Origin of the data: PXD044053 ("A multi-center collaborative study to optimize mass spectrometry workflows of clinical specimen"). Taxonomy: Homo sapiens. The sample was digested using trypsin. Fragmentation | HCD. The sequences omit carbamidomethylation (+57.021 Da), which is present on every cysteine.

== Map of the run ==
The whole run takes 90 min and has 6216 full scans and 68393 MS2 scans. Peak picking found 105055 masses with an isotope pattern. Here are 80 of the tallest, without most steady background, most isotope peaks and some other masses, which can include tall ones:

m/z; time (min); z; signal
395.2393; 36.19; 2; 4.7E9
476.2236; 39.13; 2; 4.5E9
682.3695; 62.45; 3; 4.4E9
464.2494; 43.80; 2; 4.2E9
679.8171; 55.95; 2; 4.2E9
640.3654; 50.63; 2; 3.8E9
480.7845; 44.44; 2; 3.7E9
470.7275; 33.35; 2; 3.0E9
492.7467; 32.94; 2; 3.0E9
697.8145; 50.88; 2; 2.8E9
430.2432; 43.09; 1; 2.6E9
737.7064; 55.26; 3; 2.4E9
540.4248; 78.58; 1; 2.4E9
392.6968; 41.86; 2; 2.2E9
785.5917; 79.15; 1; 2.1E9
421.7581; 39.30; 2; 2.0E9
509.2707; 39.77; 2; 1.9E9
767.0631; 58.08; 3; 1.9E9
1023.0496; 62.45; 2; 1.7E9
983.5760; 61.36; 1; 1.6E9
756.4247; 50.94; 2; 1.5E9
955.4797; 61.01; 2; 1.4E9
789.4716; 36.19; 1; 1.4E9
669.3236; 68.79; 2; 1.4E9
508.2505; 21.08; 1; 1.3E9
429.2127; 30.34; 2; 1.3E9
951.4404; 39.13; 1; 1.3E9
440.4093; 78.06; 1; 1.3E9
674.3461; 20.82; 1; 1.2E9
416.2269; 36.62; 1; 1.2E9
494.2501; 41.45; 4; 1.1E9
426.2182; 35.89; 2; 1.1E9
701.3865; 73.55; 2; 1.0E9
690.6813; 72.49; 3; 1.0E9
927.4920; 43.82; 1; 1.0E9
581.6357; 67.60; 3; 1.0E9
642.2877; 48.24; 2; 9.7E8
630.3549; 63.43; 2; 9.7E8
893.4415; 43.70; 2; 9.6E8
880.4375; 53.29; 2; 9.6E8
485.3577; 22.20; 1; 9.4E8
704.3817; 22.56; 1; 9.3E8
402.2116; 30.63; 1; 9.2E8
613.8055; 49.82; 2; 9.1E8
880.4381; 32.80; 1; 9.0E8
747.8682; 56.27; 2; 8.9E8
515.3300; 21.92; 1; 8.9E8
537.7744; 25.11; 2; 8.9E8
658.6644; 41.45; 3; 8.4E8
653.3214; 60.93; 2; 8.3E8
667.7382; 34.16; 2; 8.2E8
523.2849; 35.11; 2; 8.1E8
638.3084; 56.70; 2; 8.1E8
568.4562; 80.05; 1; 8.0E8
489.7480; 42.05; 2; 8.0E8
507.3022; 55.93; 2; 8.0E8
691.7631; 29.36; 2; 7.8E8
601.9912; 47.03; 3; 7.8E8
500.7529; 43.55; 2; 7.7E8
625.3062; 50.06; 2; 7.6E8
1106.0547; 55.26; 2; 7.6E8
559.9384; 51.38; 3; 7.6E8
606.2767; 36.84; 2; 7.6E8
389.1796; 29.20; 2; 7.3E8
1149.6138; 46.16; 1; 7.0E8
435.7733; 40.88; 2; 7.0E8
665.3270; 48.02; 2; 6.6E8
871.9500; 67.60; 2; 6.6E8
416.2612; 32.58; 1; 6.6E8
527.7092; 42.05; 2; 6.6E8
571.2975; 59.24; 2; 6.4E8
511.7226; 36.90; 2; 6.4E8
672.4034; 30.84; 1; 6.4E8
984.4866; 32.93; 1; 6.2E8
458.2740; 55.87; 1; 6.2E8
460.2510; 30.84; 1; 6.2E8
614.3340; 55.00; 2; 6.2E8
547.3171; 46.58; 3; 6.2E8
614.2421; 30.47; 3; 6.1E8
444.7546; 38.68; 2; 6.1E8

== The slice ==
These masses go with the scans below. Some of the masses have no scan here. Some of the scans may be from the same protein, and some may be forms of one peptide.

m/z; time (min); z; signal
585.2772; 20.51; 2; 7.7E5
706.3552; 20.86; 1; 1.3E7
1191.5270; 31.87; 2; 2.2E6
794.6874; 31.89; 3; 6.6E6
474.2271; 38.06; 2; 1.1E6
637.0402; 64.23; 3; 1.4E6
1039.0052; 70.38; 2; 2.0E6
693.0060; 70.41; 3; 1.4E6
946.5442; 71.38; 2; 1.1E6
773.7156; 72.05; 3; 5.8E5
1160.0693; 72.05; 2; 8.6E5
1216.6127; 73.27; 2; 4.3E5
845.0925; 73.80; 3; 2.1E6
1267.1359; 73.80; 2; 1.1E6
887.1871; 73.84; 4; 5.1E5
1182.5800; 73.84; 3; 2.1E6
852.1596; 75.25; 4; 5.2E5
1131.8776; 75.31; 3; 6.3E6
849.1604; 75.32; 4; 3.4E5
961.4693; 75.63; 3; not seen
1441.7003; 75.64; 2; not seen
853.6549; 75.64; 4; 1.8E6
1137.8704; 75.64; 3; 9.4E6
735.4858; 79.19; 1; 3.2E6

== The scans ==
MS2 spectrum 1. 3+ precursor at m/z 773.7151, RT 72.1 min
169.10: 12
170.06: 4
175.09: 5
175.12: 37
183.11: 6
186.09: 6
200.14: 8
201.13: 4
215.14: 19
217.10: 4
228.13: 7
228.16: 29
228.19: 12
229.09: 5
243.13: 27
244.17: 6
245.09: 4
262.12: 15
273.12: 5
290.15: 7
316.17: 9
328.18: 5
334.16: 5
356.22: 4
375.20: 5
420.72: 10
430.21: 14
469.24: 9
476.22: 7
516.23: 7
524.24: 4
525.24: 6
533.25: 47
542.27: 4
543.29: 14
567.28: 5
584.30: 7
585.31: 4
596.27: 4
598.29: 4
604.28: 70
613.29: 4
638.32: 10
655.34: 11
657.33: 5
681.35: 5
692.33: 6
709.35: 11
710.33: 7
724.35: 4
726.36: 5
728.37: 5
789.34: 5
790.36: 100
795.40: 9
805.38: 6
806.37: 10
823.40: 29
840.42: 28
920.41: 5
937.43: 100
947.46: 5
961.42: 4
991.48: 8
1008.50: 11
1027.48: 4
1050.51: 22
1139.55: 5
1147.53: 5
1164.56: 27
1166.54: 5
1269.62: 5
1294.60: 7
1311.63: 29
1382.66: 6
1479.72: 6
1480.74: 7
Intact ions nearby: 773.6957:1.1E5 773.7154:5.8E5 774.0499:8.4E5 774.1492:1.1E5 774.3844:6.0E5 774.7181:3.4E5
What each peak is: [(175.12, "y1 +R"), (290.15, "y2 +D"), (476.22, "y3 +W"), (533.25, "y4 +G"), (604.28, "y5 +A"), (790.36, "y6 +W"), (937.43, "y7 +F"), (1050.51, "y8 +L"), (1164.56, "y9 +N"), (1311.63, "y10 +F"), (1382.66, "y11 +A"), (1479.72, "y12 +P"), (243.13, "b2 +LE"), (356.22, "b3 +L"), (584.30, "b5 +NN"), (655.34, "b6 +A"), (840.42, "b8 +AN"), (1008.50, "b10 +PA"), (1269.62, "b12 +FN"), (273.12, "y2-NH3"), (920.41, "y7-NH3"), (1147.53, "y9-NH3"), (1294.60, "y10-NH3"), (567.28, "b5-NH3"), (638.32, "b6-NH3"), (709.35, "b7-NH3"), (823.40, "b8-NH3"), (991.48, "b10-NH3"), (215.14, "a2"), (169.10, "internal PA"), (186.09, "internal NA"), (200.14, "internal LN-CO"), (228.13, "internal LN"), (229.09, "internal NN"), (262.12, "internal FN"), (316.17, "internal PAF"), (334.16, "internal FW"), (375.20, "internal FNL"), (430.21, "internal NPAF"), (543.29, "internal PAFNL")]
First choice: LELNNAANPAFNLFWAGWDR - near certain, 99%
From: Protease 1 (P15636, Achromobacter lyticus), a common contaminant

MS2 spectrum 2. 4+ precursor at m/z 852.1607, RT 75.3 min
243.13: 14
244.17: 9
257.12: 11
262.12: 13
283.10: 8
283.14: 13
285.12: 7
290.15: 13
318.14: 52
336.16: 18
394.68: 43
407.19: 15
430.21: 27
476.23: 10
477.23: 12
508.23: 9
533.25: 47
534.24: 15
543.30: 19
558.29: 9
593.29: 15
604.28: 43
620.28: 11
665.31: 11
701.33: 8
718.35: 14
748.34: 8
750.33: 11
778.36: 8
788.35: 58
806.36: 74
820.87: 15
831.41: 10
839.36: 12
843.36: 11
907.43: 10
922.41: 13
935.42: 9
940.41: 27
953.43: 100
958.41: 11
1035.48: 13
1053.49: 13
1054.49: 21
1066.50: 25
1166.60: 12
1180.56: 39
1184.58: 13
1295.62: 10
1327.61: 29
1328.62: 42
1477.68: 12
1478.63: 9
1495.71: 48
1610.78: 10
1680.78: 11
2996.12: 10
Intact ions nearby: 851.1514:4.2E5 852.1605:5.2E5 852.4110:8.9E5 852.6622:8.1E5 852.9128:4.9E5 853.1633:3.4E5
Against scan 1, the neutral mass is about 1086.49 Da heavier. Shared peaks include scan 1's y2, y3, y4 and y5.
What each peak is: [(290.15, "y2 +DR"), (476.23, "y3 +W"), (533.25, "y4 +G"), (604.28, "y5 +A"), (806.36, "y6 +W[Oxidation]"), (953.43, "y7 +F"), (1066.50, "y8 +L"), (1180.56, "y9 +N"), (1327.61, "y10 +F"), (1495.71, "y12 +PA"), (1680.78, "y14 +AN"), (336.16, "b3 +ATY"), (407.19, "b4 +A"), (958.41, "b9"), (1184.58, "b11 +LL"), (788.35, "y6-H2O"), (394.68, "y6-H2O^2"), (935.42, "y7-H2O"), (1477.68, "y12-H2O"), (318.14, "b3-H2O"), (839.36, "b8-H2O"), (940.41, "b9-H2O"), (1053.49, "b10-H2O"), (1295.62, "b12-H2O"), (243.13, "internal LE"), (257.12, "internal NAA"), (262.12, "internal FN"), (283.14, "internal ANP"), (430.21, "internal NPAF"), (543.30, "internal PAFNL"), (1328.62, "y10 13C")]
First choice: ATYATSDFTLLELNNAANPAFNLFW[Oxidation]AGWDR - likely, 75%
From: Protease 1 (P15636, Achromobacter lyticus), a common contaminant, if the peptide is right

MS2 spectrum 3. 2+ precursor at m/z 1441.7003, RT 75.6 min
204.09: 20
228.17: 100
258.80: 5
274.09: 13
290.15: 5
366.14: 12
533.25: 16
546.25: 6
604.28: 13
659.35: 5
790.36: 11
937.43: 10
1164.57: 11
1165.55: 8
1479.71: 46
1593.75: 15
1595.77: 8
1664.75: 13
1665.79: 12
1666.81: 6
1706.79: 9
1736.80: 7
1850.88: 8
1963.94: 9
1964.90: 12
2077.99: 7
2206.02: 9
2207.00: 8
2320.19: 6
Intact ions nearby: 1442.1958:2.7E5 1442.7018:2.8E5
Relative to scan 1, this peptide measures about 563.26 Da heavier. Shared peaks include that scan's y2, y4, y5, y6, y7, y9 and y12.
What each peak is: [(290.15, "y2 +DR"), (533.25, "y4 +GW"), (604.28, "y5 +A"), (790.36, "y6 +W"), (937.43, "y7 +F"), (1164.57, "y9 +NL"), (1479.71, "y12 +PAF"), (1593.75, "y13 +N"), (1963.94, "y17"), (2206.02, "y19 +EL"), (546.25, "b5-H2O"), (659.35, "b6-H2O")]
First choice: SDFTLLELNNAANPAFNLFWAGWDR - very likely, 90%
From: Protease 1 (P15636, Achromobacter lyticus), a common contaminant

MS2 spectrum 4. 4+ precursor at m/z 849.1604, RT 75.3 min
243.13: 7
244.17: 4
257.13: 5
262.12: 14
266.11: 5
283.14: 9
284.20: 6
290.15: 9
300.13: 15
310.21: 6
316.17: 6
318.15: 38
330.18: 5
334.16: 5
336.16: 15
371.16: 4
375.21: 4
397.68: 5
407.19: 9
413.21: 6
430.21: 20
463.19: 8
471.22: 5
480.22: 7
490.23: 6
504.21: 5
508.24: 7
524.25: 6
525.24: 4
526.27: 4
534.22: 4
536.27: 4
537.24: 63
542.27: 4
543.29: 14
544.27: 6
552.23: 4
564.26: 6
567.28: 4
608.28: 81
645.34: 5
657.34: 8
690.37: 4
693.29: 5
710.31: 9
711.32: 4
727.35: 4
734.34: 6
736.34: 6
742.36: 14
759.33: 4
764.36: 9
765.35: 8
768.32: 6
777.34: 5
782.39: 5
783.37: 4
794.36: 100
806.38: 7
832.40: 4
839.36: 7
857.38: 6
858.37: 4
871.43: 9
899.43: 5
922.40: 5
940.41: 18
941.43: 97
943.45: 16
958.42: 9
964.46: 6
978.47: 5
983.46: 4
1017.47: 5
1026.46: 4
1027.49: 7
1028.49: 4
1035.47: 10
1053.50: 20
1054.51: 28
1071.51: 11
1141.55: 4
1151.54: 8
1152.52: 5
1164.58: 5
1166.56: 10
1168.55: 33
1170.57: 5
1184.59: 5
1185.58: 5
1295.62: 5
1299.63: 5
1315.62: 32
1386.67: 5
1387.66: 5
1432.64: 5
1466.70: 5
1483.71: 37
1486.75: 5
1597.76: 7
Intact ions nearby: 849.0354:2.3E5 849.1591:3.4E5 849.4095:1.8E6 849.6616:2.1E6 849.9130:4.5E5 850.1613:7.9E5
What each peak is: [(290.15, "y2 +DR"), (480.22, "y3 +W[Trp->Kynurenin]"), (537.24, "y4 +G"), (608.28, "y5 +A"), (794.36, "y6 +W"), (397.68, "y6^2"), (941.43, "y7 +F"), (471.22, "y7^2"), (1054.51, "y8 +L"), (1168.55, "y9 +N"), (1315.62, "y10 +F"), (1386.67, "y11 +A"), (1483.71, "y12 +P"), (742.36, "y12^2"), (1597.76, "y13 +N"), (336.16, "b3 +ATY"), (407.19, "b4 +A"), (508.24, "b5 +T"), (710.31, "b7 +SD"), (857.38, "b8 +F"), (958.42, "b9 +T"), (1071.51, "b10 +L"), (1184.59, "b11 +L"), (463.19, "y3-NH3"), (777.34, "y6-NH3"), (1151.54, "y9-NH3"), (1466.70, "y12-NH3"), (318.15, "b3-H2O"), (490.23, "b5-H2O"), (839.36, "b8-H2O"), (940.41, "b9-H2O"), (1053.50, "b10-H2O"), (1166.56, "b11-H2O"), (1295.62, "b12-H2O"), (243.13, "internal LE"), (257.13, "internal NAA"), (262.12, "internal FN"), (283.14, "internal ANP"), (300.13, "internal NNA"), (316.17, "internal PAF"), (334.16, "internal FW"), (430.21, "internal NPAF"), (543.29, "internal PAFNL"), (690.37, "internal PAFNLF")]
First choice: ATYATSDFTLLELNNAANPAFNLFWAGW[Trp->Kynurenin]DR - very likely, 90%
From: Protease 1 (P15636, Achromobacter lyticus), a common contaminant

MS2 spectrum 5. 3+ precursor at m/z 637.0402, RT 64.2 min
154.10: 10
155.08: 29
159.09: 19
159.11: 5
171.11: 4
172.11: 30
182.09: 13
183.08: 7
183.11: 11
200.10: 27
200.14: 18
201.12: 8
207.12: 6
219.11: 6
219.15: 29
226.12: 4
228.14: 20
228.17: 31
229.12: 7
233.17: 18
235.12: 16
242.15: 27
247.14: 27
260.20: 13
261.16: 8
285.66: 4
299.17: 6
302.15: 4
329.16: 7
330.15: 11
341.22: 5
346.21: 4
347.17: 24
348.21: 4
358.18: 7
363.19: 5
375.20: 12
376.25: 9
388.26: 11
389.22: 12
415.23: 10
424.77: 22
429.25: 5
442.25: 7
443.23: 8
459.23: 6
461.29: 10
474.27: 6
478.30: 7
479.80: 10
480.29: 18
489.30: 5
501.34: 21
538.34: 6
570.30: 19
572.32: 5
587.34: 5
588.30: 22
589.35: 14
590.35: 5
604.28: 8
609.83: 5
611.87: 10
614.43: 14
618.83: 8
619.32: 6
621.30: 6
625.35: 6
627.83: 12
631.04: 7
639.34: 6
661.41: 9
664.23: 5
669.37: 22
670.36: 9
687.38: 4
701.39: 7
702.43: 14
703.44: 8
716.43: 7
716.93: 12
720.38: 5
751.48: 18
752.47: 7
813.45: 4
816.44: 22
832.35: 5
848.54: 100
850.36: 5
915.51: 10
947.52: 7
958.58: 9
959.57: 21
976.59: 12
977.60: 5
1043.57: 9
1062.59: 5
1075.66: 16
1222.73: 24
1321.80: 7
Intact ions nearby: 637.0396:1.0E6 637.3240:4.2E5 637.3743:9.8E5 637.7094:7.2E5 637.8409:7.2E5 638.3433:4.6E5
What each peak is: [(260.20, "y2 +LK"), (388.26, "y3 +Q"), (501.34, "y4 +I"), (614.43, "y5 +I"), (751.48, "y6 +H"), (376.25, "y6^2"), (848.54, "y7 +P"), (424.77, "y7^2"), (976.59, "y8 +Q"), (1075.66, "y9 +V"), (538.34, "y9^2"), (1222.73, "y10 +F"), (611.87, "y10^2"), (1321.80, "y11 +V"), (661.41, "y11^2"), (200.10, "b2 +QA"), (347.17, "b3 +F"), (687.38, "b6 +LQV"), (959.57, "y8-NH3"), (480.29, "y8-NH3^2"), (716.93, "y12-NH3^2"), (182.09, "b2-H2O"), (183.08, "b2-NH3"), (329.16, "b3-H2O"), (330.15, "b3-NH3"), (442.25, "b4-H2O"), (443.23, "b4-NH3"), (570.30, "b5-H2O"), (669.37, "b6-H2O"), (670.36, "b6-NH3"), (816.44, "b7-H2O"), (915.51, "b8-H2O"), (1043.57, "b9-H2O"), (639.34, "b11-H2O^2"), (172.11, "a2"), (631.04, "parent-H2O^3"), (200.14, "internal QV-CO"), (207.12, "internal PH-CO"), (219.11, "internal AF"), (219.15, "internal VF-CO"), (226.12, "internal QP"), (228.14, "internal QV"), (233.17, "internal FL-CO"), (235.12, "internal PH"), (242.15, "internal LQ"), (247.14, "internal VF"), (261.16, "internal FL"), (341.22, "internal LQV"), (346.21, "internal VFV"), (375.20, "internal QVF"), (389.22, "internal FLQ"), (461.29, "internal PHII"), (474.27, "internal QVFV"), (589.35, "internal PHIIQ"), (702.43, "internal PHIIQL")]
First choice: QAFLQVFVQPHIIQLK - near certain, 99%
From: Neural cell adhesion molecule 2 (NCAM2, O15394)

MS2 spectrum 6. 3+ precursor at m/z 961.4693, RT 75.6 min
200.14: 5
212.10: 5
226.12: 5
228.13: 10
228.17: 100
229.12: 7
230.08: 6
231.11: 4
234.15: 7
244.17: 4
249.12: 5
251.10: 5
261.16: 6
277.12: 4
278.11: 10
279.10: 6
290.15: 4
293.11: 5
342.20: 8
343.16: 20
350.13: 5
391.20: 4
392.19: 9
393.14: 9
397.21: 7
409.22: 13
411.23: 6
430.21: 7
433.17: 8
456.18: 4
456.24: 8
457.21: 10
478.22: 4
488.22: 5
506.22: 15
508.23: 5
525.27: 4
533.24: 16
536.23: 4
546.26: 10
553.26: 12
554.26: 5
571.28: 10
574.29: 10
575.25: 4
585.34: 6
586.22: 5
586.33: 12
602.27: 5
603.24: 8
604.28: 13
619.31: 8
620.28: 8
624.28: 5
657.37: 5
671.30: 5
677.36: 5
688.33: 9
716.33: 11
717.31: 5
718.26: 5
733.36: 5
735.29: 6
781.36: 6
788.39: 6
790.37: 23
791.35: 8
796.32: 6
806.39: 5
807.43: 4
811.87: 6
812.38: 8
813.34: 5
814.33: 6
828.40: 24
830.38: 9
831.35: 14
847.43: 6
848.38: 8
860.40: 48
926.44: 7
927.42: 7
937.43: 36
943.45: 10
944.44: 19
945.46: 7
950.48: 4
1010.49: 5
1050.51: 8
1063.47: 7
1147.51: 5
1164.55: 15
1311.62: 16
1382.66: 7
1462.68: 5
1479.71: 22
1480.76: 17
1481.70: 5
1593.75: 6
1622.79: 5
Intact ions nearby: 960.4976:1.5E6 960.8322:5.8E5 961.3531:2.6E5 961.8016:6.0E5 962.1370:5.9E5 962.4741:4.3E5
Same neutral mass as scan 3, in a different charge state and at about the same time. The peaks in common include scan 3's y2, y4, y5, y6, y7, y9, y12 and y13.
What each peak is: [(290.15, "y2 +DR"), (533.24, "y4 +GW"), (604.28, "y5 +A"), (790.37, "y6 +W"), (937.43, "y7 +F"), (1050.51, "y8 +L"), (1164.55, "y9 +N"), (1311.62, "y10 +F"), (1382.66, "y11 +A"), (1479.71, "y12 +P"), (1593.75, "y13 +N"), (350.13, "b3 +SDF"), (677.36, "b6 +TLL"), (806.39, "b7 +E"), (1462.68, "y12-NH3"), (433.17, "b4-H2O"), (546.26, "b5-H2O"), (788.39, "b7-H2O"), (430.21, "internal NPAF")]
First choice: SDFTLLELNNAANPAFNLFWAGWDR - near certain, 99%
From: Protease 1 (P15636, Achromobacter lyticus), a common contaminant

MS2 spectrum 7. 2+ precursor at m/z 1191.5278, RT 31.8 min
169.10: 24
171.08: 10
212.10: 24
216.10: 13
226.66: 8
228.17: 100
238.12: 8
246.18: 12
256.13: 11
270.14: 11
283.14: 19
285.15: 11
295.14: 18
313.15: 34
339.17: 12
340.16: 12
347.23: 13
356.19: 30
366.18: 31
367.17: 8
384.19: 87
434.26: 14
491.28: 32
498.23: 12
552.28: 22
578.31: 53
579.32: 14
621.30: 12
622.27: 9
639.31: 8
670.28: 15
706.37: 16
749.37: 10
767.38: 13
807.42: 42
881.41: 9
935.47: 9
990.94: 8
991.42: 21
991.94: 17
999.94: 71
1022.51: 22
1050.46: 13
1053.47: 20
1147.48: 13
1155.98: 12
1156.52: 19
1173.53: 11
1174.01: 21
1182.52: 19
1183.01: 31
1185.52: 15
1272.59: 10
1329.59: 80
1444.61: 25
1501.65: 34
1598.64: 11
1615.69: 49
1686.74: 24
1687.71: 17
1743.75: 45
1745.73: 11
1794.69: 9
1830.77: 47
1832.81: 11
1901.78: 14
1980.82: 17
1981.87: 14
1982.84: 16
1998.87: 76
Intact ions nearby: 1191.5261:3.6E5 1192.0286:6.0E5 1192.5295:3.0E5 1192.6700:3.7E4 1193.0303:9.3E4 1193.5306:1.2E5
What each peak is: [(246.18, "y2 +VK"), (347.23, "y3 +T"), (434.26, "y4 +S"), (491.28, "y5 +G"), (578.31, "y6 +S"), (706.37, "y7 +Q"), (807.42, "y8 +T"), (935.47, "y9 +Q"), (1022.51, "y10 +S"), (1272.59, "y12 +SM[Dioxidation]"), (1329.59, "y13 +G"), (1444.61, "y14 +D"), (1501.65, "y15 +G"), (1615.69, "y16 +N"), (1686.74, "y17 +A"), (1743.75, "y18 +G"), (1830.77, "y19 +S"), (1998.87, "y21 +PA"), (999.94, "y21^2"), (1050.46, "y22^2 +T"), (169.10, "b2 +AP"), (283.14, "b3 +N"), (384.19, "b4 +T"), (552.28, "b6 +PA"), (639.31, "b7 +S"), (881.41, "b10 +GAN"), (1053.47, "b12 +GD"), (228.17, "y2-H2O"), (1598.64, "y16-NH3"), (1981.87, "y21-NH3"), (990.94, "y21-H2O^2"), (991.42, "y21-NH3^2"), (1147.48, "y24-NH3^2"), (366.18, "b4-H2O"), (621.30, "b7-H2O"), (622.27, "b7-NH3"), (749.37, "b9-H2O"), (356.19, "a4"), (1182.52, "parent-H2O^2"), (1183.01, "parent-NH3^2"), (212.10, "internal PN"), (216.10, "internal NT"), (238.12, "internal PAS-H2O"), (256.13, "internal PAS"), (295.14, "internal PNT-H2O"), (313.15, "internal PNT"), (498.23, "internal PASGAN")]
First choice: APNTPASGANGDGSM[Dioxidation]SQTQSGSTVK - very likely, 90%
From: Protease 1 (P15636, Achromobacter lyticus), a common contaminant

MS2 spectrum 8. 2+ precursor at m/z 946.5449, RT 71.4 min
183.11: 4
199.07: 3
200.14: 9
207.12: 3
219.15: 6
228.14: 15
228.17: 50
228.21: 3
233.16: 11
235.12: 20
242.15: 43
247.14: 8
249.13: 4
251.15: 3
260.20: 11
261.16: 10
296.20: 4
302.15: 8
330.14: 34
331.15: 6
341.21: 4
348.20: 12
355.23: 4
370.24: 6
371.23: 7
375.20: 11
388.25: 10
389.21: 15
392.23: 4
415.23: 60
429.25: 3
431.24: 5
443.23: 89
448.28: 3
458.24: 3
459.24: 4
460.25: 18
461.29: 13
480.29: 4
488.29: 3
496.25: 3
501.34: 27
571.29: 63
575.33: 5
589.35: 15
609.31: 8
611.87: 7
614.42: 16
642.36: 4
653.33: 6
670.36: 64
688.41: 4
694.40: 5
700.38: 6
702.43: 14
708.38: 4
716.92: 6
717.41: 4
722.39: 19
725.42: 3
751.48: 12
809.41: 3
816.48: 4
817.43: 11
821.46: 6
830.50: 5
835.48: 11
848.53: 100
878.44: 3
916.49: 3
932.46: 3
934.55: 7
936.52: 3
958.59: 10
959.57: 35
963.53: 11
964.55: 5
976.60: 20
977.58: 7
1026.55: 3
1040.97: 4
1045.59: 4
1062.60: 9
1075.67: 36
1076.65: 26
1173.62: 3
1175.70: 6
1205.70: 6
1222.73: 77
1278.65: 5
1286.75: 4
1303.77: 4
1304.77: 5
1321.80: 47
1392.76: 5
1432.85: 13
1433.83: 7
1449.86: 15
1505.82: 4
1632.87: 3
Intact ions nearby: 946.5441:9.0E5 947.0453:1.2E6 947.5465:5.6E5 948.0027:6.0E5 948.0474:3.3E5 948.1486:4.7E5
Against scan 5, the neutral mass is about 17.02 Da lighter. Shared peaks include scan 5's y5, y6, y7, y8, y9, y10, y10^2 and y11. Shifted by that mass: scan 5's b3 to 330.14, b6 to 670.36.
What each peak is: [(260.20, "y2 +LK"), (388.25, "y3 +Q"), (501.34, "y4 +I"), (614.42, "y5 +I"), (751.48, "y6 +H"), (848.53, "y7 +P"), (976.60, "y8 +Q"), (1075.67, "y9 +V"), (1222.73, "y10 +F"), (611.87, "y10^2"), (1321.80, "y11 +V"), (1449.86, "y12 +Q"), (725.42, "y12^2"), (330.14, "b3 +[Gln->pyro-Glu]-QAF"), (443.23, "b4 +L"), (571.29, "b5 +Q"), (670.36, "b6 +V"), (817.43, "b7 +F"), (916.49, "b8 +V"), (1278.65, "b11 +QPH"), (370.24, "y3-H2O"), (371.23, "y3-NH3"), (959.57, "y8-NH3"), (480.29, "y8-NH3^2"), (1205.70, "y10-NH3"), (1304.77, "y11-NH3"), (716.92, "y12-NH3^2"), (653.33, "b6-NH3"), (302.15, "a3"), (415.23, "a4"), (642.36, "a6"), (200.14, "internal QV-CO"), (207.12, "internal PH-CO"), (219.15, "internal VF-CO"), (228.14, "internal QV"), (233.16, "internal FL-CO"), (235.12, "internal PH"), (242.15, "internal LQ"), (247.14, "internal VF"), (251.15, "internal HI"), (261.16, "internal FL"), (348.20, "internal PHI"), (355.23, "internal IIQ"), (375.20, "internal QVF"), (460.25, "internal AFLQ"), (461.29, "internal PHII"), (488.29, "internal FLQV"), (589.35, "internal PHIIQ")]
First choice: [Gln->pyro-Glu]-QAFLQVFVQPHIIQLK - near certain, 99%
From: Neural cell adhesion molecule 2 (NCAM2, O15394)

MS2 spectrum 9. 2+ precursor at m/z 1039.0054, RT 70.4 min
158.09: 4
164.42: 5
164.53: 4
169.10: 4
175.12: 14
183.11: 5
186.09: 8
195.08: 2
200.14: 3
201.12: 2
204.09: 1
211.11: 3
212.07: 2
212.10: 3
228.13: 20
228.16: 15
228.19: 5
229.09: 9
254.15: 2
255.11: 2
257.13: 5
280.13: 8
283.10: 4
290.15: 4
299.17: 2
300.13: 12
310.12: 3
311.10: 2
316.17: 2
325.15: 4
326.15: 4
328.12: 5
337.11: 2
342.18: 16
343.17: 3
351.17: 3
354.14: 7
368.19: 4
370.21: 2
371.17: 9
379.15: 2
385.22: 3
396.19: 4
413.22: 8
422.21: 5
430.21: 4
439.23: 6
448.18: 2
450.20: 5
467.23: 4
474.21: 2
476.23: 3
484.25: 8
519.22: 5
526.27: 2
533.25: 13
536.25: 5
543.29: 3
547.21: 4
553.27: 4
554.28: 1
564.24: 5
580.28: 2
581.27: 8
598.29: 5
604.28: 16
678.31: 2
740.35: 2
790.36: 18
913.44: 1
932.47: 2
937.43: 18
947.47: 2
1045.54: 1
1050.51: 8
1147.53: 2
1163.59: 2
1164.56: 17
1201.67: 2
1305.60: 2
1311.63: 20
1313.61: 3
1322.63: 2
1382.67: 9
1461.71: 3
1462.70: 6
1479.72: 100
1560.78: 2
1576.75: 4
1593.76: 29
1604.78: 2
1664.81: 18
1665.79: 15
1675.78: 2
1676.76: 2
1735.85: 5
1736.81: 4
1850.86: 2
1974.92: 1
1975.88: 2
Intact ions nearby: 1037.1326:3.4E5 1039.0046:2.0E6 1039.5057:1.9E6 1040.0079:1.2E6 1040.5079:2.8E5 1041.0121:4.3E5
Compared with scan 1, this peptide measures about 242.13 Da lighter. The peaks in common include scan 1's y5, y6, y7, y8, y9, y10, y11 and y12. Shifted by that mass: that scan's b5 to 342.18 (b3 here), b6 to 413.22 (b4 here), b8 to 598.29 (b6 here).
What each peak is: [(175.12, "y1 +R"), (290.15, "y2 +D"), (476.23, "y3 +W"), (533.25, "y4 +G"), (604.28, "y5 +A"), (790.36, "y6 +W"), (937.43, "y7 +F"), (1050.51, "y8 +L"), (1164.56, "y9 +N"), (1311.63, "y10 +F"), (1382.67, "y11 +A"), (1479.72, "y12 +P"), (740.35, "y12^2"), (1593.76, "y13 +N"), (1664.81, "y14 +A"), (1735.85, "y15 +A"), (228.13, "b2 +LN"), (342.18, "b3 +N"), (413.22, "b4 +A"), (484.25, "b5 +A"), (598.29, "b6 +N"), (913.44, "b9 +PAF"), (158.09, "y1-NH3"), (1147.53, "y9-NH3"), (1461.71, "y12-H2O"), (1462.70, "y12-NH3"), (211.11, "b2-NH3"), (325.15, "b3-NH3"), (396.19, "b4-NH3"), (467.23, "b5-NH3"), (580.28, "b6-H2O"), (581.27, "b6-NH3"), (678.31, "b7-NH3"), (200.14, "a2"), (385.22, "a4"), (169.10, "internal PA"), (186.09, "internal NA"), (212.10, "internal NP"), (229.09, "internal NN"), (257.13, "internal NAA"), (300.13, "internal NNA"), (316.17, "internal PAF"), (371.17, "internal NNAA"), (430.21, "internal NPAF"), (543.29, "internal PAFNL")]
First choice: LNNAANPAFNLFWAGWDR - near certain, 99%
From: Protease 1 (P15636, Achromobacter lyticus), a common contaminant

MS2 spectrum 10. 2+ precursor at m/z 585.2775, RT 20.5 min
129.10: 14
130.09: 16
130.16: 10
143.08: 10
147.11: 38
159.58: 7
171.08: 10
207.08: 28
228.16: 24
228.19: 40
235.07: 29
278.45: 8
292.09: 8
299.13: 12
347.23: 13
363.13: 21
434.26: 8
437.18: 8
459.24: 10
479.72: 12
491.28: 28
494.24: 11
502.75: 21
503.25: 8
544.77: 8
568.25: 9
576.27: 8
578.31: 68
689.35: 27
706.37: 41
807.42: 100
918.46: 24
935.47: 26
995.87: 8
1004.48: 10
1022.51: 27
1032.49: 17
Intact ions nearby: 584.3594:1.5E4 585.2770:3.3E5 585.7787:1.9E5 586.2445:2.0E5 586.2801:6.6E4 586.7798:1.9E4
Compared with scan 7, this peptide measures about 1212.50 Da lighter. Shared peaks include scan 7's y3, y4, y5, y6, y7, y8, y9 and y10.
What each peak is: [(147.11, "y1 +K"), (347.23, "y3 +TV"), (434.26, "y4 +S"), (491.28, "y5 +G"), (578.31, "y6 +S"), (706.37, "y7 +Q"), (807.42, "y8 +T"), (935.47, "y9 +Q"), (1022.51, "y10 +S"), (235.07, "b2 +M[Oxidation]S"), (363.13, "b3 +Q"), (129.10, "y1-H2O"), (130.09, "y1-NH3"), (689.35, "y7-NH3"), (918.46, "y9-NH3"), (459.24, "y9-H2O^2"), (1004.48, "y10-H2O"), (502.75, "y10-H2O^2"), (503.25, "y10-NH3^2"), (171.08, "b2-CH4SO"), (299.13, "b3-CH4SO"), (207.08, "a2"), (576.27, "parent-H2O^2")]
First choice: M[Oxidation]SQTQSGSTVK - near certain, 99%
From: Protease 1 (P15636, Achromobacter lyticus), a common contaminant

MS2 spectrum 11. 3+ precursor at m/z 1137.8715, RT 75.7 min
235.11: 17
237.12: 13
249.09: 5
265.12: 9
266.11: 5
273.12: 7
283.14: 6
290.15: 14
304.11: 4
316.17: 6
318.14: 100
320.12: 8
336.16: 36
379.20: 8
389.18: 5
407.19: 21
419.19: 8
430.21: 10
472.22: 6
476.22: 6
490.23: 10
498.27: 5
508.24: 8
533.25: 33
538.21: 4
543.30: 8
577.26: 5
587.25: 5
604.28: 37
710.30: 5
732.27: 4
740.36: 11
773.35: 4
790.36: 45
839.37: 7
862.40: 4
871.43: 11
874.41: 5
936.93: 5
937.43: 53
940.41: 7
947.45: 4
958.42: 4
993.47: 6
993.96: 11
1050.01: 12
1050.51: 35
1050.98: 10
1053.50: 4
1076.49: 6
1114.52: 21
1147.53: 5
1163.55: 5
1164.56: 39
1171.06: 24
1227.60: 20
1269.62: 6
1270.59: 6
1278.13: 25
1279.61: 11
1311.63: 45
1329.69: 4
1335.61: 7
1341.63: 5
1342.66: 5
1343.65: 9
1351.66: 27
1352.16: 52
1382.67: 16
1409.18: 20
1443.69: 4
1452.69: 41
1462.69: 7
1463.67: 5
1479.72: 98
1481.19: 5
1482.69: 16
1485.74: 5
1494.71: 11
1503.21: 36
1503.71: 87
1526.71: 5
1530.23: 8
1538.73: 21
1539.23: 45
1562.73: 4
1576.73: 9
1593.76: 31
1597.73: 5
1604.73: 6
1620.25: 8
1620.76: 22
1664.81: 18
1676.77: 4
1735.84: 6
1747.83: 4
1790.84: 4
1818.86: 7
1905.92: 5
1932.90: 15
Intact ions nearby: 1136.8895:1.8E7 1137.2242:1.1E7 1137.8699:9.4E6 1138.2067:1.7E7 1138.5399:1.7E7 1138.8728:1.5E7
Compared with scan 4, this peptide measures about 17.98 Da heavier. Shared peaks include scan 4's b3, b4, b5, b7, b9 and y2.
What each peak is: [(290.15, "y2 +DR"), (476.22, "y3 +W"), (533.25, "y4 +G"), (604.28, "y5 +A"), (790.36, "y6 +W"), (937.43, "y7 +F"), (1050.51, "y8 +L"), (1164.56, "y9 +N"), (1311.63, "y10 +F"), (1382.67, "y11 +A"), (1479.72, "y12 +P"), (740.36, "y12^2"), (1593.76, "y13 +N"), (1664.81, "y14 +A"), (1735.84, "y15 +A"), (1114.52, "y19^2"), (1171.06, "y20^2 +L"), (1227.60, "y21^2 +L"), (1278.13, "y22^2 +T"), (1351.66, "y23^2 +F"), (1409.18, "y24^2 +D"), (1452.69, "y25^2 +S"), (1503.21, "y26^2 +T"), (1538.73, "y27^2 +A"), (1620.25, "y28^2 +Y"), (336.16, "b3 +ATY"), (407.19, "b4 +A"), (508.24, "b5 +T"), (710.30, "b7 +SD"), (958.42, "b9 +FT"), (1335.61, "b12 +LLE[Cation:Na]"), (1562.73, "b14 +LN"), (1676.77, "b15 +N"), (1747.83, "b16 +A"), (1818.86, "b17 +A"), (1932.90, "b18 +N"), (273.12, "y2-NH3"), (773.35, "y6-NH3"), (1147.53, "y9-NH3"), (1462.69, "y12-NH3"), (1576.73, "y13-NH3"), (1269.62, "y22-NH3^2"), (1342.66, "y23-H2O^2"), (1443.69, "y25-H2O^2"), (1494.71, "y26-NH3^2"), (1530.23, "y27-NH3^2"), (318.14, "b3-H2O"), (389.18, "b4-H2O"), (490.23, "b5-H2O"), (577.26, "b6-H2O"), (940.41, "b9-H2O"), (1053.50, "b10-H2O"), (379.20, "a4"), (235.11, "internal YA"), (237.12, "internal TY-CO"), (265.12, "internal TY"), (283.14, "internal ANP"), (304.11, "internal TSD"), (316.17, "internal PAF"), (430.21, "internal NPAF"), (543.30, "internal PAFNL"), (1352.16, "y23^2 13C"), (1503.71, "y26^2 13C"), (1539.23, "y27^2 13C"), (1620.76, "y28^2 13C")]
First choice: ATYATSDFTLLELNNAANPAFNLFWAGWDR with a sodium ion in place of a proton (+21.982 Da); the site is not settled - very likely, 90%
From: Protease 1 (P15636, Achromobacter lyticus), a common contaminant

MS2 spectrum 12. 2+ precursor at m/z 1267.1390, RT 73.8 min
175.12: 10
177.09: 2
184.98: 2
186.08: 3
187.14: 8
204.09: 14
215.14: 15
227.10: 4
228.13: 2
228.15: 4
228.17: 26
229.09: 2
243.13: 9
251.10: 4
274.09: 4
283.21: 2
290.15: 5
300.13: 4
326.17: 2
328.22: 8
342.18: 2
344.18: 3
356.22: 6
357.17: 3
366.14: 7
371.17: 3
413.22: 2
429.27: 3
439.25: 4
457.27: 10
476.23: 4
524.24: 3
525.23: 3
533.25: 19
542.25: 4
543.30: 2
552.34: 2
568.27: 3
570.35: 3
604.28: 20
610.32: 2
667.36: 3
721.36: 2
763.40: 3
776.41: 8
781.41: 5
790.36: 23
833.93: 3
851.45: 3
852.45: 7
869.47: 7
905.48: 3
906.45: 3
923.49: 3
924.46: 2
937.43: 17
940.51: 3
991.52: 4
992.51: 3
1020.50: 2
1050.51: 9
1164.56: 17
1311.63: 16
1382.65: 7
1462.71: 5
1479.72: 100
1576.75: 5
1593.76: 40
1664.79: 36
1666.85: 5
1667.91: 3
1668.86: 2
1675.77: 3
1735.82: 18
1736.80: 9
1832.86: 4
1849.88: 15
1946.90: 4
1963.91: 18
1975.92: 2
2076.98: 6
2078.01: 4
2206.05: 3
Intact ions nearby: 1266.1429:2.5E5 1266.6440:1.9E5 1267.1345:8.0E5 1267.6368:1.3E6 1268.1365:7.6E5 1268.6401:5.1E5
Relative to scan 1, this peptide measures about 214.14 Da heavier. The peaks in common include that scan's y5, y6, y7, y8, y9, y10, y11 and y12. Moved by the same mass: scan 1's b2 to 457.27 (b4 here), b3 to 570.35 (b5 here), b6 to 869.47 (b8 here).
What each peak is: [(175.12, "y1 +R"), (290.15, "y2 +D"), (476.23, "y3 +W"), (533.25, "y4 +G"), (604.28, "y5 +A"), (790.36, "y6 +W"), (937.43, "y7 +F"), (1050.51, "y8 +L"), (1164.56, "y9 +N"), (1311.63, "y10 +F"), (1382.65, "y11 +A"), (1479.72, "y12 +P"), (1593.76, "y13 +N"), (1664.79, "y14 +A"), (1735.82, "y15 +A"), (1849.88, "y16 +N"), (1963.91, "y17 +N"), (2076.98, "y18 +L"), (2206.05, "y19 +E"), (215.14, "b2 +TL"), (328.22, "b3 +L"), (457.27, "b4 +E"), (570.35, "b5 +L"), (869.47, "b8 +NNA"), (940.51, "b9 +A"), (1462.71, "y12-NH3"), (1576.75, "y13-NH3"), (1832.86, "y16-NH3"), (1946.90, "y17-NH3"), (439.25, "b4-H2O"), (552.34, "b5-H2O"), (667.36, "b6-NH3"), (781.41, "b7-NH3"), (852.45, "b8-NH3"), (923.49, "b9-NH3"), (187.14, "a2"), (429.27, "a4"), (228.13, "internal LN"), (229.09, "internal NN"), (243.13, "internal LE"), (300.13, "internal NNA"), (342.18, "internal LNN"), (356.22, "internal LLE"), (357.17, "internal ELN"), (371.17, "internal NNAA"), (413.22, "internal LNNA")]
First choice: TLLELNNAANPAFNLFWAGWDR - near certain, 99%
From: Protease 1 (P15636, Achromobacter lyticus), a common contaminant

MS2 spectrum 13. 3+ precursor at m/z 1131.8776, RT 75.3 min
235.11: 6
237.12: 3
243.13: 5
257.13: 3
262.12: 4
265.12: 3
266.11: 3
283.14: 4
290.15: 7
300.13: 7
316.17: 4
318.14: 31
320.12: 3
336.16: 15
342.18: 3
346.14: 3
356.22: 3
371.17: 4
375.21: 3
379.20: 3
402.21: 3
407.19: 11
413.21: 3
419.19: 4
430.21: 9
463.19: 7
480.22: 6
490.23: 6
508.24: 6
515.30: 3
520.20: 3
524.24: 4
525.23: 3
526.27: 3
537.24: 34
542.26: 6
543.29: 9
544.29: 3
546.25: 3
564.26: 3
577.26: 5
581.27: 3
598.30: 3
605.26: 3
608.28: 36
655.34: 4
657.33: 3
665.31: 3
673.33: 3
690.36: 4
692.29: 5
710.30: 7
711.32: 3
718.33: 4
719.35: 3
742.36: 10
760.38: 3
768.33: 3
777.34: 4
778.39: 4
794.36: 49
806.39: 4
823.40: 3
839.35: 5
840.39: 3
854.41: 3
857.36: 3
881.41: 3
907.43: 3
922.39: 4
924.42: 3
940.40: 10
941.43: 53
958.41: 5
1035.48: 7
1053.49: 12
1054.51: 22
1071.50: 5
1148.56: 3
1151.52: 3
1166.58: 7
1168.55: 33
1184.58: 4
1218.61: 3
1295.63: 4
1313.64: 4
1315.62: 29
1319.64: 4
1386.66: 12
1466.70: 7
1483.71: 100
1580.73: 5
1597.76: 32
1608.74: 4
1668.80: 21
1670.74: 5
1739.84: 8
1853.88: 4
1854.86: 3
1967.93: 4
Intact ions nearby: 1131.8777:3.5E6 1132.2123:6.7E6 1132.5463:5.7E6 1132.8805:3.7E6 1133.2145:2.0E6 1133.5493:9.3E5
The same neutral mass as scan 4, at another charge and at about the same time. The peaks in common include that scan's y7, y8, y9, y10, y11, y12, y12^2 and y13.
What each peak is: [(290.15, "y2 +DR"), (480.22, "y3 +W[Trp->Kynurenin]"), (537.24, "y4 +G"), (608.28, "y5 +A"), (794.36, "y6 +W"), (941.43, "y7 +F"), (1054.51, "y8 +L"), (1168.55, "y9 +N"), (1315.62, "y10 +F"), (1386.66, "y11 +A"), (1483.71, "y12 +P"), (742.36, "y12^2"), (1597.76, "y13 +N"), (1668.80, "y14 +A"), (1739.84, "y15 +A"), (1853.88, "y16 +N"), (1967.93, "y17 +N"), (1218.61, "y21^2"), (336.16, "b3 +ATY"), (407.19, "b4 +A"), (508.24, "b5 +T"), (710.30, "b7 +SD"), (857.36, "b8 +F"), (958.41, "b9 +T"), (1071.50, "b10 +L"), (1184.58, "b11 +L"), (1313.64, "b12 +E"), (463.19, "y3-NH3"), (777.34, "y6-NH3"), (1151.52, "y9-NH3"), (1466.70, "y12-NH3"), (1580.73, "y13-NH3"), (318.14, "b3-H2O"), (490.23, "b5-H2O"), (577.26, "b6-H2O"), (692.29, "b7-H2O"), (839.35, "b8-H2O"), (940.40, "b9-H2O"), (1053.49, "b10-H2O"), (1166.58, "b11-H2O"), (1295.63, "b12-H2O"), (379.20, "a4"), (235.11, "internal YA"), (237.12, "internal TY-CO"), (243.13, "internal LE"), (257.13, "internal NAA"), (262.12, "internal FN"), (265.12, "internal TY"), (283.14, "internal ANP"), (300.13, "internal NNA"), (316.17, "internal PAF"), (342.18, "internal LNN"), (356.22, "internal LLE"), (371.17, "internal NNAA"), (375.21, "internal FNL"), (430.21, "internal NPAF"), (543.29, "internal PAFNL"), (690.36, "internal PAFNLF")]
First choice: ATYATSDFTLLELNNAANPAFNLFWAGW[Trp->Kynurenin]DR - very likely, 90%
From: Protease 1 (P15636, Achromobacter lyticus), a common contaminant

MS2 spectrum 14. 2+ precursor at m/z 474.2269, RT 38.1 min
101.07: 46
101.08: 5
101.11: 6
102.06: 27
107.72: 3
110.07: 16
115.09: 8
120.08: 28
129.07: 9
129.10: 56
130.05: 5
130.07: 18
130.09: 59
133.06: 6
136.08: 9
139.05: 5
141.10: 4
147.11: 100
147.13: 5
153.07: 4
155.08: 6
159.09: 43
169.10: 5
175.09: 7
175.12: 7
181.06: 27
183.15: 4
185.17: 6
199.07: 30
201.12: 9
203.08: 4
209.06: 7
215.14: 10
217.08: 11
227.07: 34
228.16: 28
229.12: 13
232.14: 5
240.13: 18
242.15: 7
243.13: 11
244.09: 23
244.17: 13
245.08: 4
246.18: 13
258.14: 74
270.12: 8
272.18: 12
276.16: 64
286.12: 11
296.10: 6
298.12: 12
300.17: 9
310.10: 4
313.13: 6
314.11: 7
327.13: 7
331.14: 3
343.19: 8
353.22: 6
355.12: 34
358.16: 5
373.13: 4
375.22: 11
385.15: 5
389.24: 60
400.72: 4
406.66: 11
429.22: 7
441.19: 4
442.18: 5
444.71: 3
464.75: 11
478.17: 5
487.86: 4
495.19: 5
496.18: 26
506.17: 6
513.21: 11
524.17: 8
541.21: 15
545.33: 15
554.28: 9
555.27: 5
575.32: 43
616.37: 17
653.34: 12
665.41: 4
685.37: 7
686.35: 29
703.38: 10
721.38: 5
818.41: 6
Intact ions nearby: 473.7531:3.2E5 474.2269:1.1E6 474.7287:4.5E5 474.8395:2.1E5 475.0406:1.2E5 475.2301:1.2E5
What each peak is: [(147.11, "y1 +K"), (276.16, "y2 +E"), (389.24, "y3 +L"), (575.32, "y4 +W"), (703.38, "y5 +Q"), (818.41, "y6 +D"), (245.08, "b2 +ED"), (373.13, "b3 +Q"), (129.10, "y1-H2O"), (130.09, "y1-NH3"), (258.14, "y2-H2O"), (685.37, "y5-H2O"), (686.35, "y5-NH3"), (343.19, "y5-H2O^2"), (227.07, "b2-H2O"), (355.12, "b3-H2O"), (541.21, "b4-H2O"), (102.06, "a1"), (217.08, "a2"), (215.14, "internal LE-CO"), (243.13, "internal LE"), (244.09, "internal DQ"), (272.18, "internal WL-CO"), (300.17, "internal WL"), (429.22, "internal WLE"), (101.07, "Imm-Q"), (101.11, "Imm-K"), (159.09, "Imm-W")]
First choice: EDQWLEK - near certain, 99%
From: Neural cell adhesion molecule 2 (NCAM2, O15394)

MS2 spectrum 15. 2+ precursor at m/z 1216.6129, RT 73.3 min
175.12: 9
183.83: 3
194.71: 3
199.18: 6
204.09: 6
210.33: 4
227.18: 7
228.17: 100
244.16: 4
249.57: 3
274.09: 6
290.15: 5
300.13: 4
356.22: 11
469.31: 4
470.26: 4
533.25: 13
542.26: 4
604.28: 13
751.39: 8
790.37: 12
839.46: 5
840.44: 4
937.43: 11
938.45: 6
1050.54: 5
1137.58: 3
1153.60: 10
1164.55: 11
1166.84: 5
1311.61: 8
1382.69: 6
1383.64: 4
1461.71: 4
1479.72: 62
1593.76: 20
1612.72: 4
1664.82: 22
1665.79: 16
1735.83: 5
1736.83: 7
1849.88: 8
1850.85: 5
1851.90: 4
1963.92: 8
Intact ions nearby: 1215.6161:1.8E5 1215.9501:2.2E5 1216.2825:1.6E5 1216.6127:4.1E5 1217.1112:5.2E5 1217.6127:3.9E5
Relative to scan 12, the neutral mass is about 101.05 Da lighter. The peaks in common include that scan's y9, y10, y12, y13, y14, y15, y16 and y17. Shifted by that mass: scan 12's b3 to 227.18 (b2 here), b4 to 356.22 (b3 here), b5 to 469.31 (b4 here), b9 to 839.46 (b8 here).
What each peak is: [(175.12, "y1 +R"), (290.15, "y2 +D"), (533.25, "y4 +GW"), (604.28, "y5 +A"), (790.37, "y6 +W"), (937.43, "y7 +F"), (1164.55, "y9 +NL"), (1311.61, "y10 +F"), (1479.72, "y12 +PA"), (1593.76, "y13 +N"), (1664.82, "y14 +A"), (1735.83, "y15 +A"), (1849.88, "y16 +N"), (1963.92, "y17 +N"), (227.18, "b2 +LL"), (356.22, "b3 +E"), (469.31, "b4 +L"), (839.46, "b8"), (1382.69, "b13"), (1461.71, "y12-H2O"), (751.39, "b7-NH3"), (199.18, "a2"), (300.13, "internal NNA"), (470.26, "internal LELN"), (1736.83, "y15 13C")]
First choice: LLELNNAANPAFNLFWAGWDR - near certain, 99%
From: Protease 1 (P15636, Achromobacter lyticus), a common contaminant

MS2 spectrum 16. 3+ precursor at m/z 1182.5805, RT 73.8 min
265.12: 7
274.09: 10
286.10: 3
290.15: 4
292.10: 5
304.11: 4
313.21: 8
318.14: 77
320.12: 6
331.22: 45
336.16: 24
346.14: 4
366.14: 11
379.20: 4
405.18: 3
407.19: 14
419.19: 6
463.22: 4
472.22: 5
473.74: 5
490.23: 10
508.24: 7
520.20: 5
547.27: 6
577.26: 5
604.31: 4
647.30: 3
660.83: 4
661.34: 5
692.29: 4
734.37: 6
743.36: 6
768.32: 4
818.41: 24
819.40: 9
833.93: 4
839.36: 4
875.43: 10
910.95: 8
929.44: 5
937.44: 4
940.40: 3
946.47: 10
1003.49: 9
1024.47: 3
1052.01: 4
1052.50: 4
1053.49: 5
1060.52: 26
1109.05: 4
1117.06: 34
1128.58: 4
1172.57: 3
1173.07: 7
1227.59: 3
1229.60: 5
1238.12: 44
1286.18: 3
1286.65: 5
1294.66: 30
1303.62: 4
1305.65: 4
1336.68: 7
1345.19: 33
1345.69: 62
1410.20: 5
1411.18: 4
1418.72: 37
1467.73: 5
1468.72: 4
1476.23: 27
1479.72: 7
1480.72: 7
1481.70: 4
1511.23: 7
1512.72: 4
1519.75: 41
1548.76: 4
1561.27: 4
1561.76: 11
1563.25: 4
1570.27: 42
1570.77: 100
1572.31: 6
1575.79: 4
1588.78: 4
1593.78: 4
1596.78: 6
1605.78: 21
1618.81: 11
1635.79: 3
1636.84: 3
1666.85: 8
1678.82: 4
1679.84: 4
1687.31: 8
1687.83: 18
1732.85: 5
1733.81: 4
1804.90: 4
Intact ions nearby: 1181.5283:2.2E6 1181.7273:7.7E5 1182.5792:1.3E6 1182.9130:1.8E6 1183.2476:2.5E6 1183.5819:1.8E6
Against scan 11, this peptide measures about 134.13 Da heavier. Recurring here: scan 11's b3, b4 and b5. Moved by the same mass, divided by the ion's charge: scan 11's y20^2 to 1238.12 (y21^2 here), y21^2 to 1294.66 (y22^2 here), y22^2 to 1345.19 (y23^2 here), y23^2 to 1418.72 (y24^2 here), y24^2 to 1476.23 (y25^2 here).
What each peak is: [(331.22, "y2 +RR"), (946.47, "y7"), (473.74, "y7^2"), (547.27, "y8^2 +F"), (660.83, "y10^2 +NL"), (1467.73, "y11 +F"), (734.37, "y11^2"), (818.41, "y13^2 +PA"), (875.43, "y14^2 +N"), (910.95, "y15^2 +A"), (1003.49, "y17^2 +NA"), (1060.52, "y18^2 +N"), (1117.06, "y19^2 +L"), (1238.12, "y21^2 +LE"), (1294.66, "y22^2 +L"), (1345.19, "y23^2 +T"), (1418.72, "y24^2 +F"), (1476.23, "y25^2 +D"), (1519.75, "y26^2 +S"), (1570.27, "y27^2 +T"), (1605.78, "y28^2 +A"), (1687.31, "y29^2 +Y"), (336.16, "b3 +ATY"), (407.19, "b4 +A"), (508.24, "b5 +T"), (313.21, "y2-H2O"), (743.36, "y6-NH3"), (929.44, "y7-NH3"), (1303.62, "y10-NH3"), (1618.81, "y13-NH3"), (1732.85, "y14-NH3"), (1052.01, "y18-NH3^2"), (1172.57, "y20-H2O^2"), (1173.07, "y20-NH3^2"), (1229.60, "y21-NH3^2"), (1336.68, "y23-NH3^2"), (1410.20, "y24-NH3^2"), (1511.23, "y26-NH3^2"), (1561.27, "y27-H2O^2"), (1561.76, "y27-NH3^2"), (1596.78, "y28-H2O^2"), (1678.82, "y29-NH3^2"), (318.14, "b3-H2O"), (490.23, "b5-H2O"), (577.26, "b6-H2O"), (692.29, "b7-H2O"), (839.36, "b8-H2O"), (940.40, "b9-H2O"), (1053.49, "b10-H2O"), (379.20, "a4"), (265.12, "internal TY"), (286.10, "internal TSD-H2O"), (304.11, "internal TSD"), (661.34, "y10^2 13C"), (1345.69, "y23^2 13C"), (1570.77, "y27^2 13C"), (1687.83, "y29^2 13C")]
First choice: ATYATSDFTLLELNNAANPAFNLFWAGWDRR - near certain, 99%
From: Protease 1 (P15636, Achromobacter lyticus), a common contaminant

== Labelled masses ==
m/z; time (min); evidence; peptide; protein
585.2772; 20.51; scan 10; M[Oxidation]SQTQSGSTVK; Protease 1 (P15636) of Achromobacter lyticus, a contaminant
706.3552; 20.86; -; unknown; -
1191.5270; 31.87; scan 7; APNTPASGANGDGSM[Dioxidation]SQTQSGSTVK; Protease 1 (P15636) of Achromobacter lyticus, a contaminant
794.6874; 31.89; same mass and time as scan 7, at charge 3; APNTPASGANGDGSM[Dioxidation]SQTQSGSTVK; Protease 1 (P15636) of Achromobacter lyticus, a contaminant
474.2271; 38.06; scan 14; EDQWLEK; NCAM2
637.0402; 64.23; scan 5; QAFLQVFVQPHIIQLK; NCAM2
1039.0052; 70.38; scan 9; LNNAANPAFNLFWAGWDR; Protease 1 (P15636) of Achromobacter lyticus, a contaminant
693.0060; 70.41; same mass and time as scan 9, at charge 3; LNNAANPAFNLFWAGWDR; Protease 1 (P15636) of Achromobacter lyticus, a contaminant
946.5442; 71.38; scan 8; [Gln->pyro-Glu]-QAFLQVFVQPHIIQLK; NCAM2
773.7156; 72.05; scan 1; LELNNAANPAFNLFWAGWDR; Protease 1 (P15636) of Achromobacter lyticus, a contaminant
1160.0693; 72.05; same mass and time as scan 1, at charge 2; LELNNAANPAFNLFWAGWDR; Protease 1 (P15636) of Achromobacter lyticus, a contaminant
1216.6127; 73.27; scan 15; LLELNNAANPAFNLFWAGWDR; Protease 1 (P15636) of Achromobacter lyticus, a contaminant
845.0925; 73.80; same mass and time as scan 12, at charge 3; TLLELNNAANPAFNLFWAGWDR; Protease 1 (P15636) of Achromobacter lyticus, a contaminant
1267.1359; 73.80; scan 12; TLLELNNAANPAFNLFWAGWDR; Protease 1 (P15636) of Achromobacter lyticus, a contaminant
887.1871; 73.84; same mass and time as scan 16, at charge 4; ATYATSDFTLLELNNAANPAFNLFWAGWDRR; Protease 1 (P15636) of Achromobacter lyticus, a contaminant
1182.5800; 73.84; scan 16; ATYATSDFTLLELNNAANPAFNLFWAGWDRR; Protease 1 (P15636) of Achromobacter lyticus, a contaminant
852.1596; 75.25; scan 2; ATYATSDFTLLELNNAANPAFNLFW[Oxidation]AGWDR (uncertain); Protease 1 (P15636) of Achromobacter lyticus, a contaminant, if the peptide is right
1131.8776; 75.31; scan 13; ATYATSDFTLLELNNAANPAFNLFWAGW[Trp->Kynurenin]DR; Protease 1 (P15636) of Achromobacter lyticus, a contaminant
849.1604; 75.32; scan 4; ATYATSDFTLLELNNAANPAFNLFWAGW[Trp->Kynurenin]DR; Protease 1 (P15636) of Achromobacter lyticus, a contaminant
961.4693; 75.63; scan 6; SDFTLLELNNAANPAFNLFWAGWDR; Protease 1 (P15636) of Achromobacter lyticus, a contaminant
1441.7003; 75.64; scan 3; SDFTLLELNNAANPAFNLFWAGWDR; Protease 1 (P15636) of Achromobacter lyticus, a contaminant
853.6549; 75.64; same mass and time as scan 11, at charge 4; ATYATSDFTLLELNNAANPAFNLFWAGWDR with a sodium ion in place of a proton (+21.982 Da) (unlocalised); Protease 1 (P15636) of Achromobacter lyticus, a contaminant
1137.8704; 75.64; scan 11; ATYATSDFTLLELNNAANPAFNLFWAGWDR, carrying a sodium ion in place of a proton (+21.982 Da) at an undetermined site; Protease 1 (P15636) of Achromobacter lyticus, a contaminant
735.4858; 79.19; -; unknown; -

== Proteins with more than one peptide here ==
- Scans 1, 3, 4, 6, 7, 9, 10, 11, 12, 13, 15 and 16: 9 peptides of Protease 1 (P15636, Achromobacter lyticus), a common contaminant. These scans cover residues 287-342 of its 653 residues. Scan 2 may belong here too.
- Scans 5, 8 and 14: 2 peptides of Neural cell adhesion molecule 2 (NCAM2, O15394). These scans cover residues 293-308 and 636-642 of its 837 residues.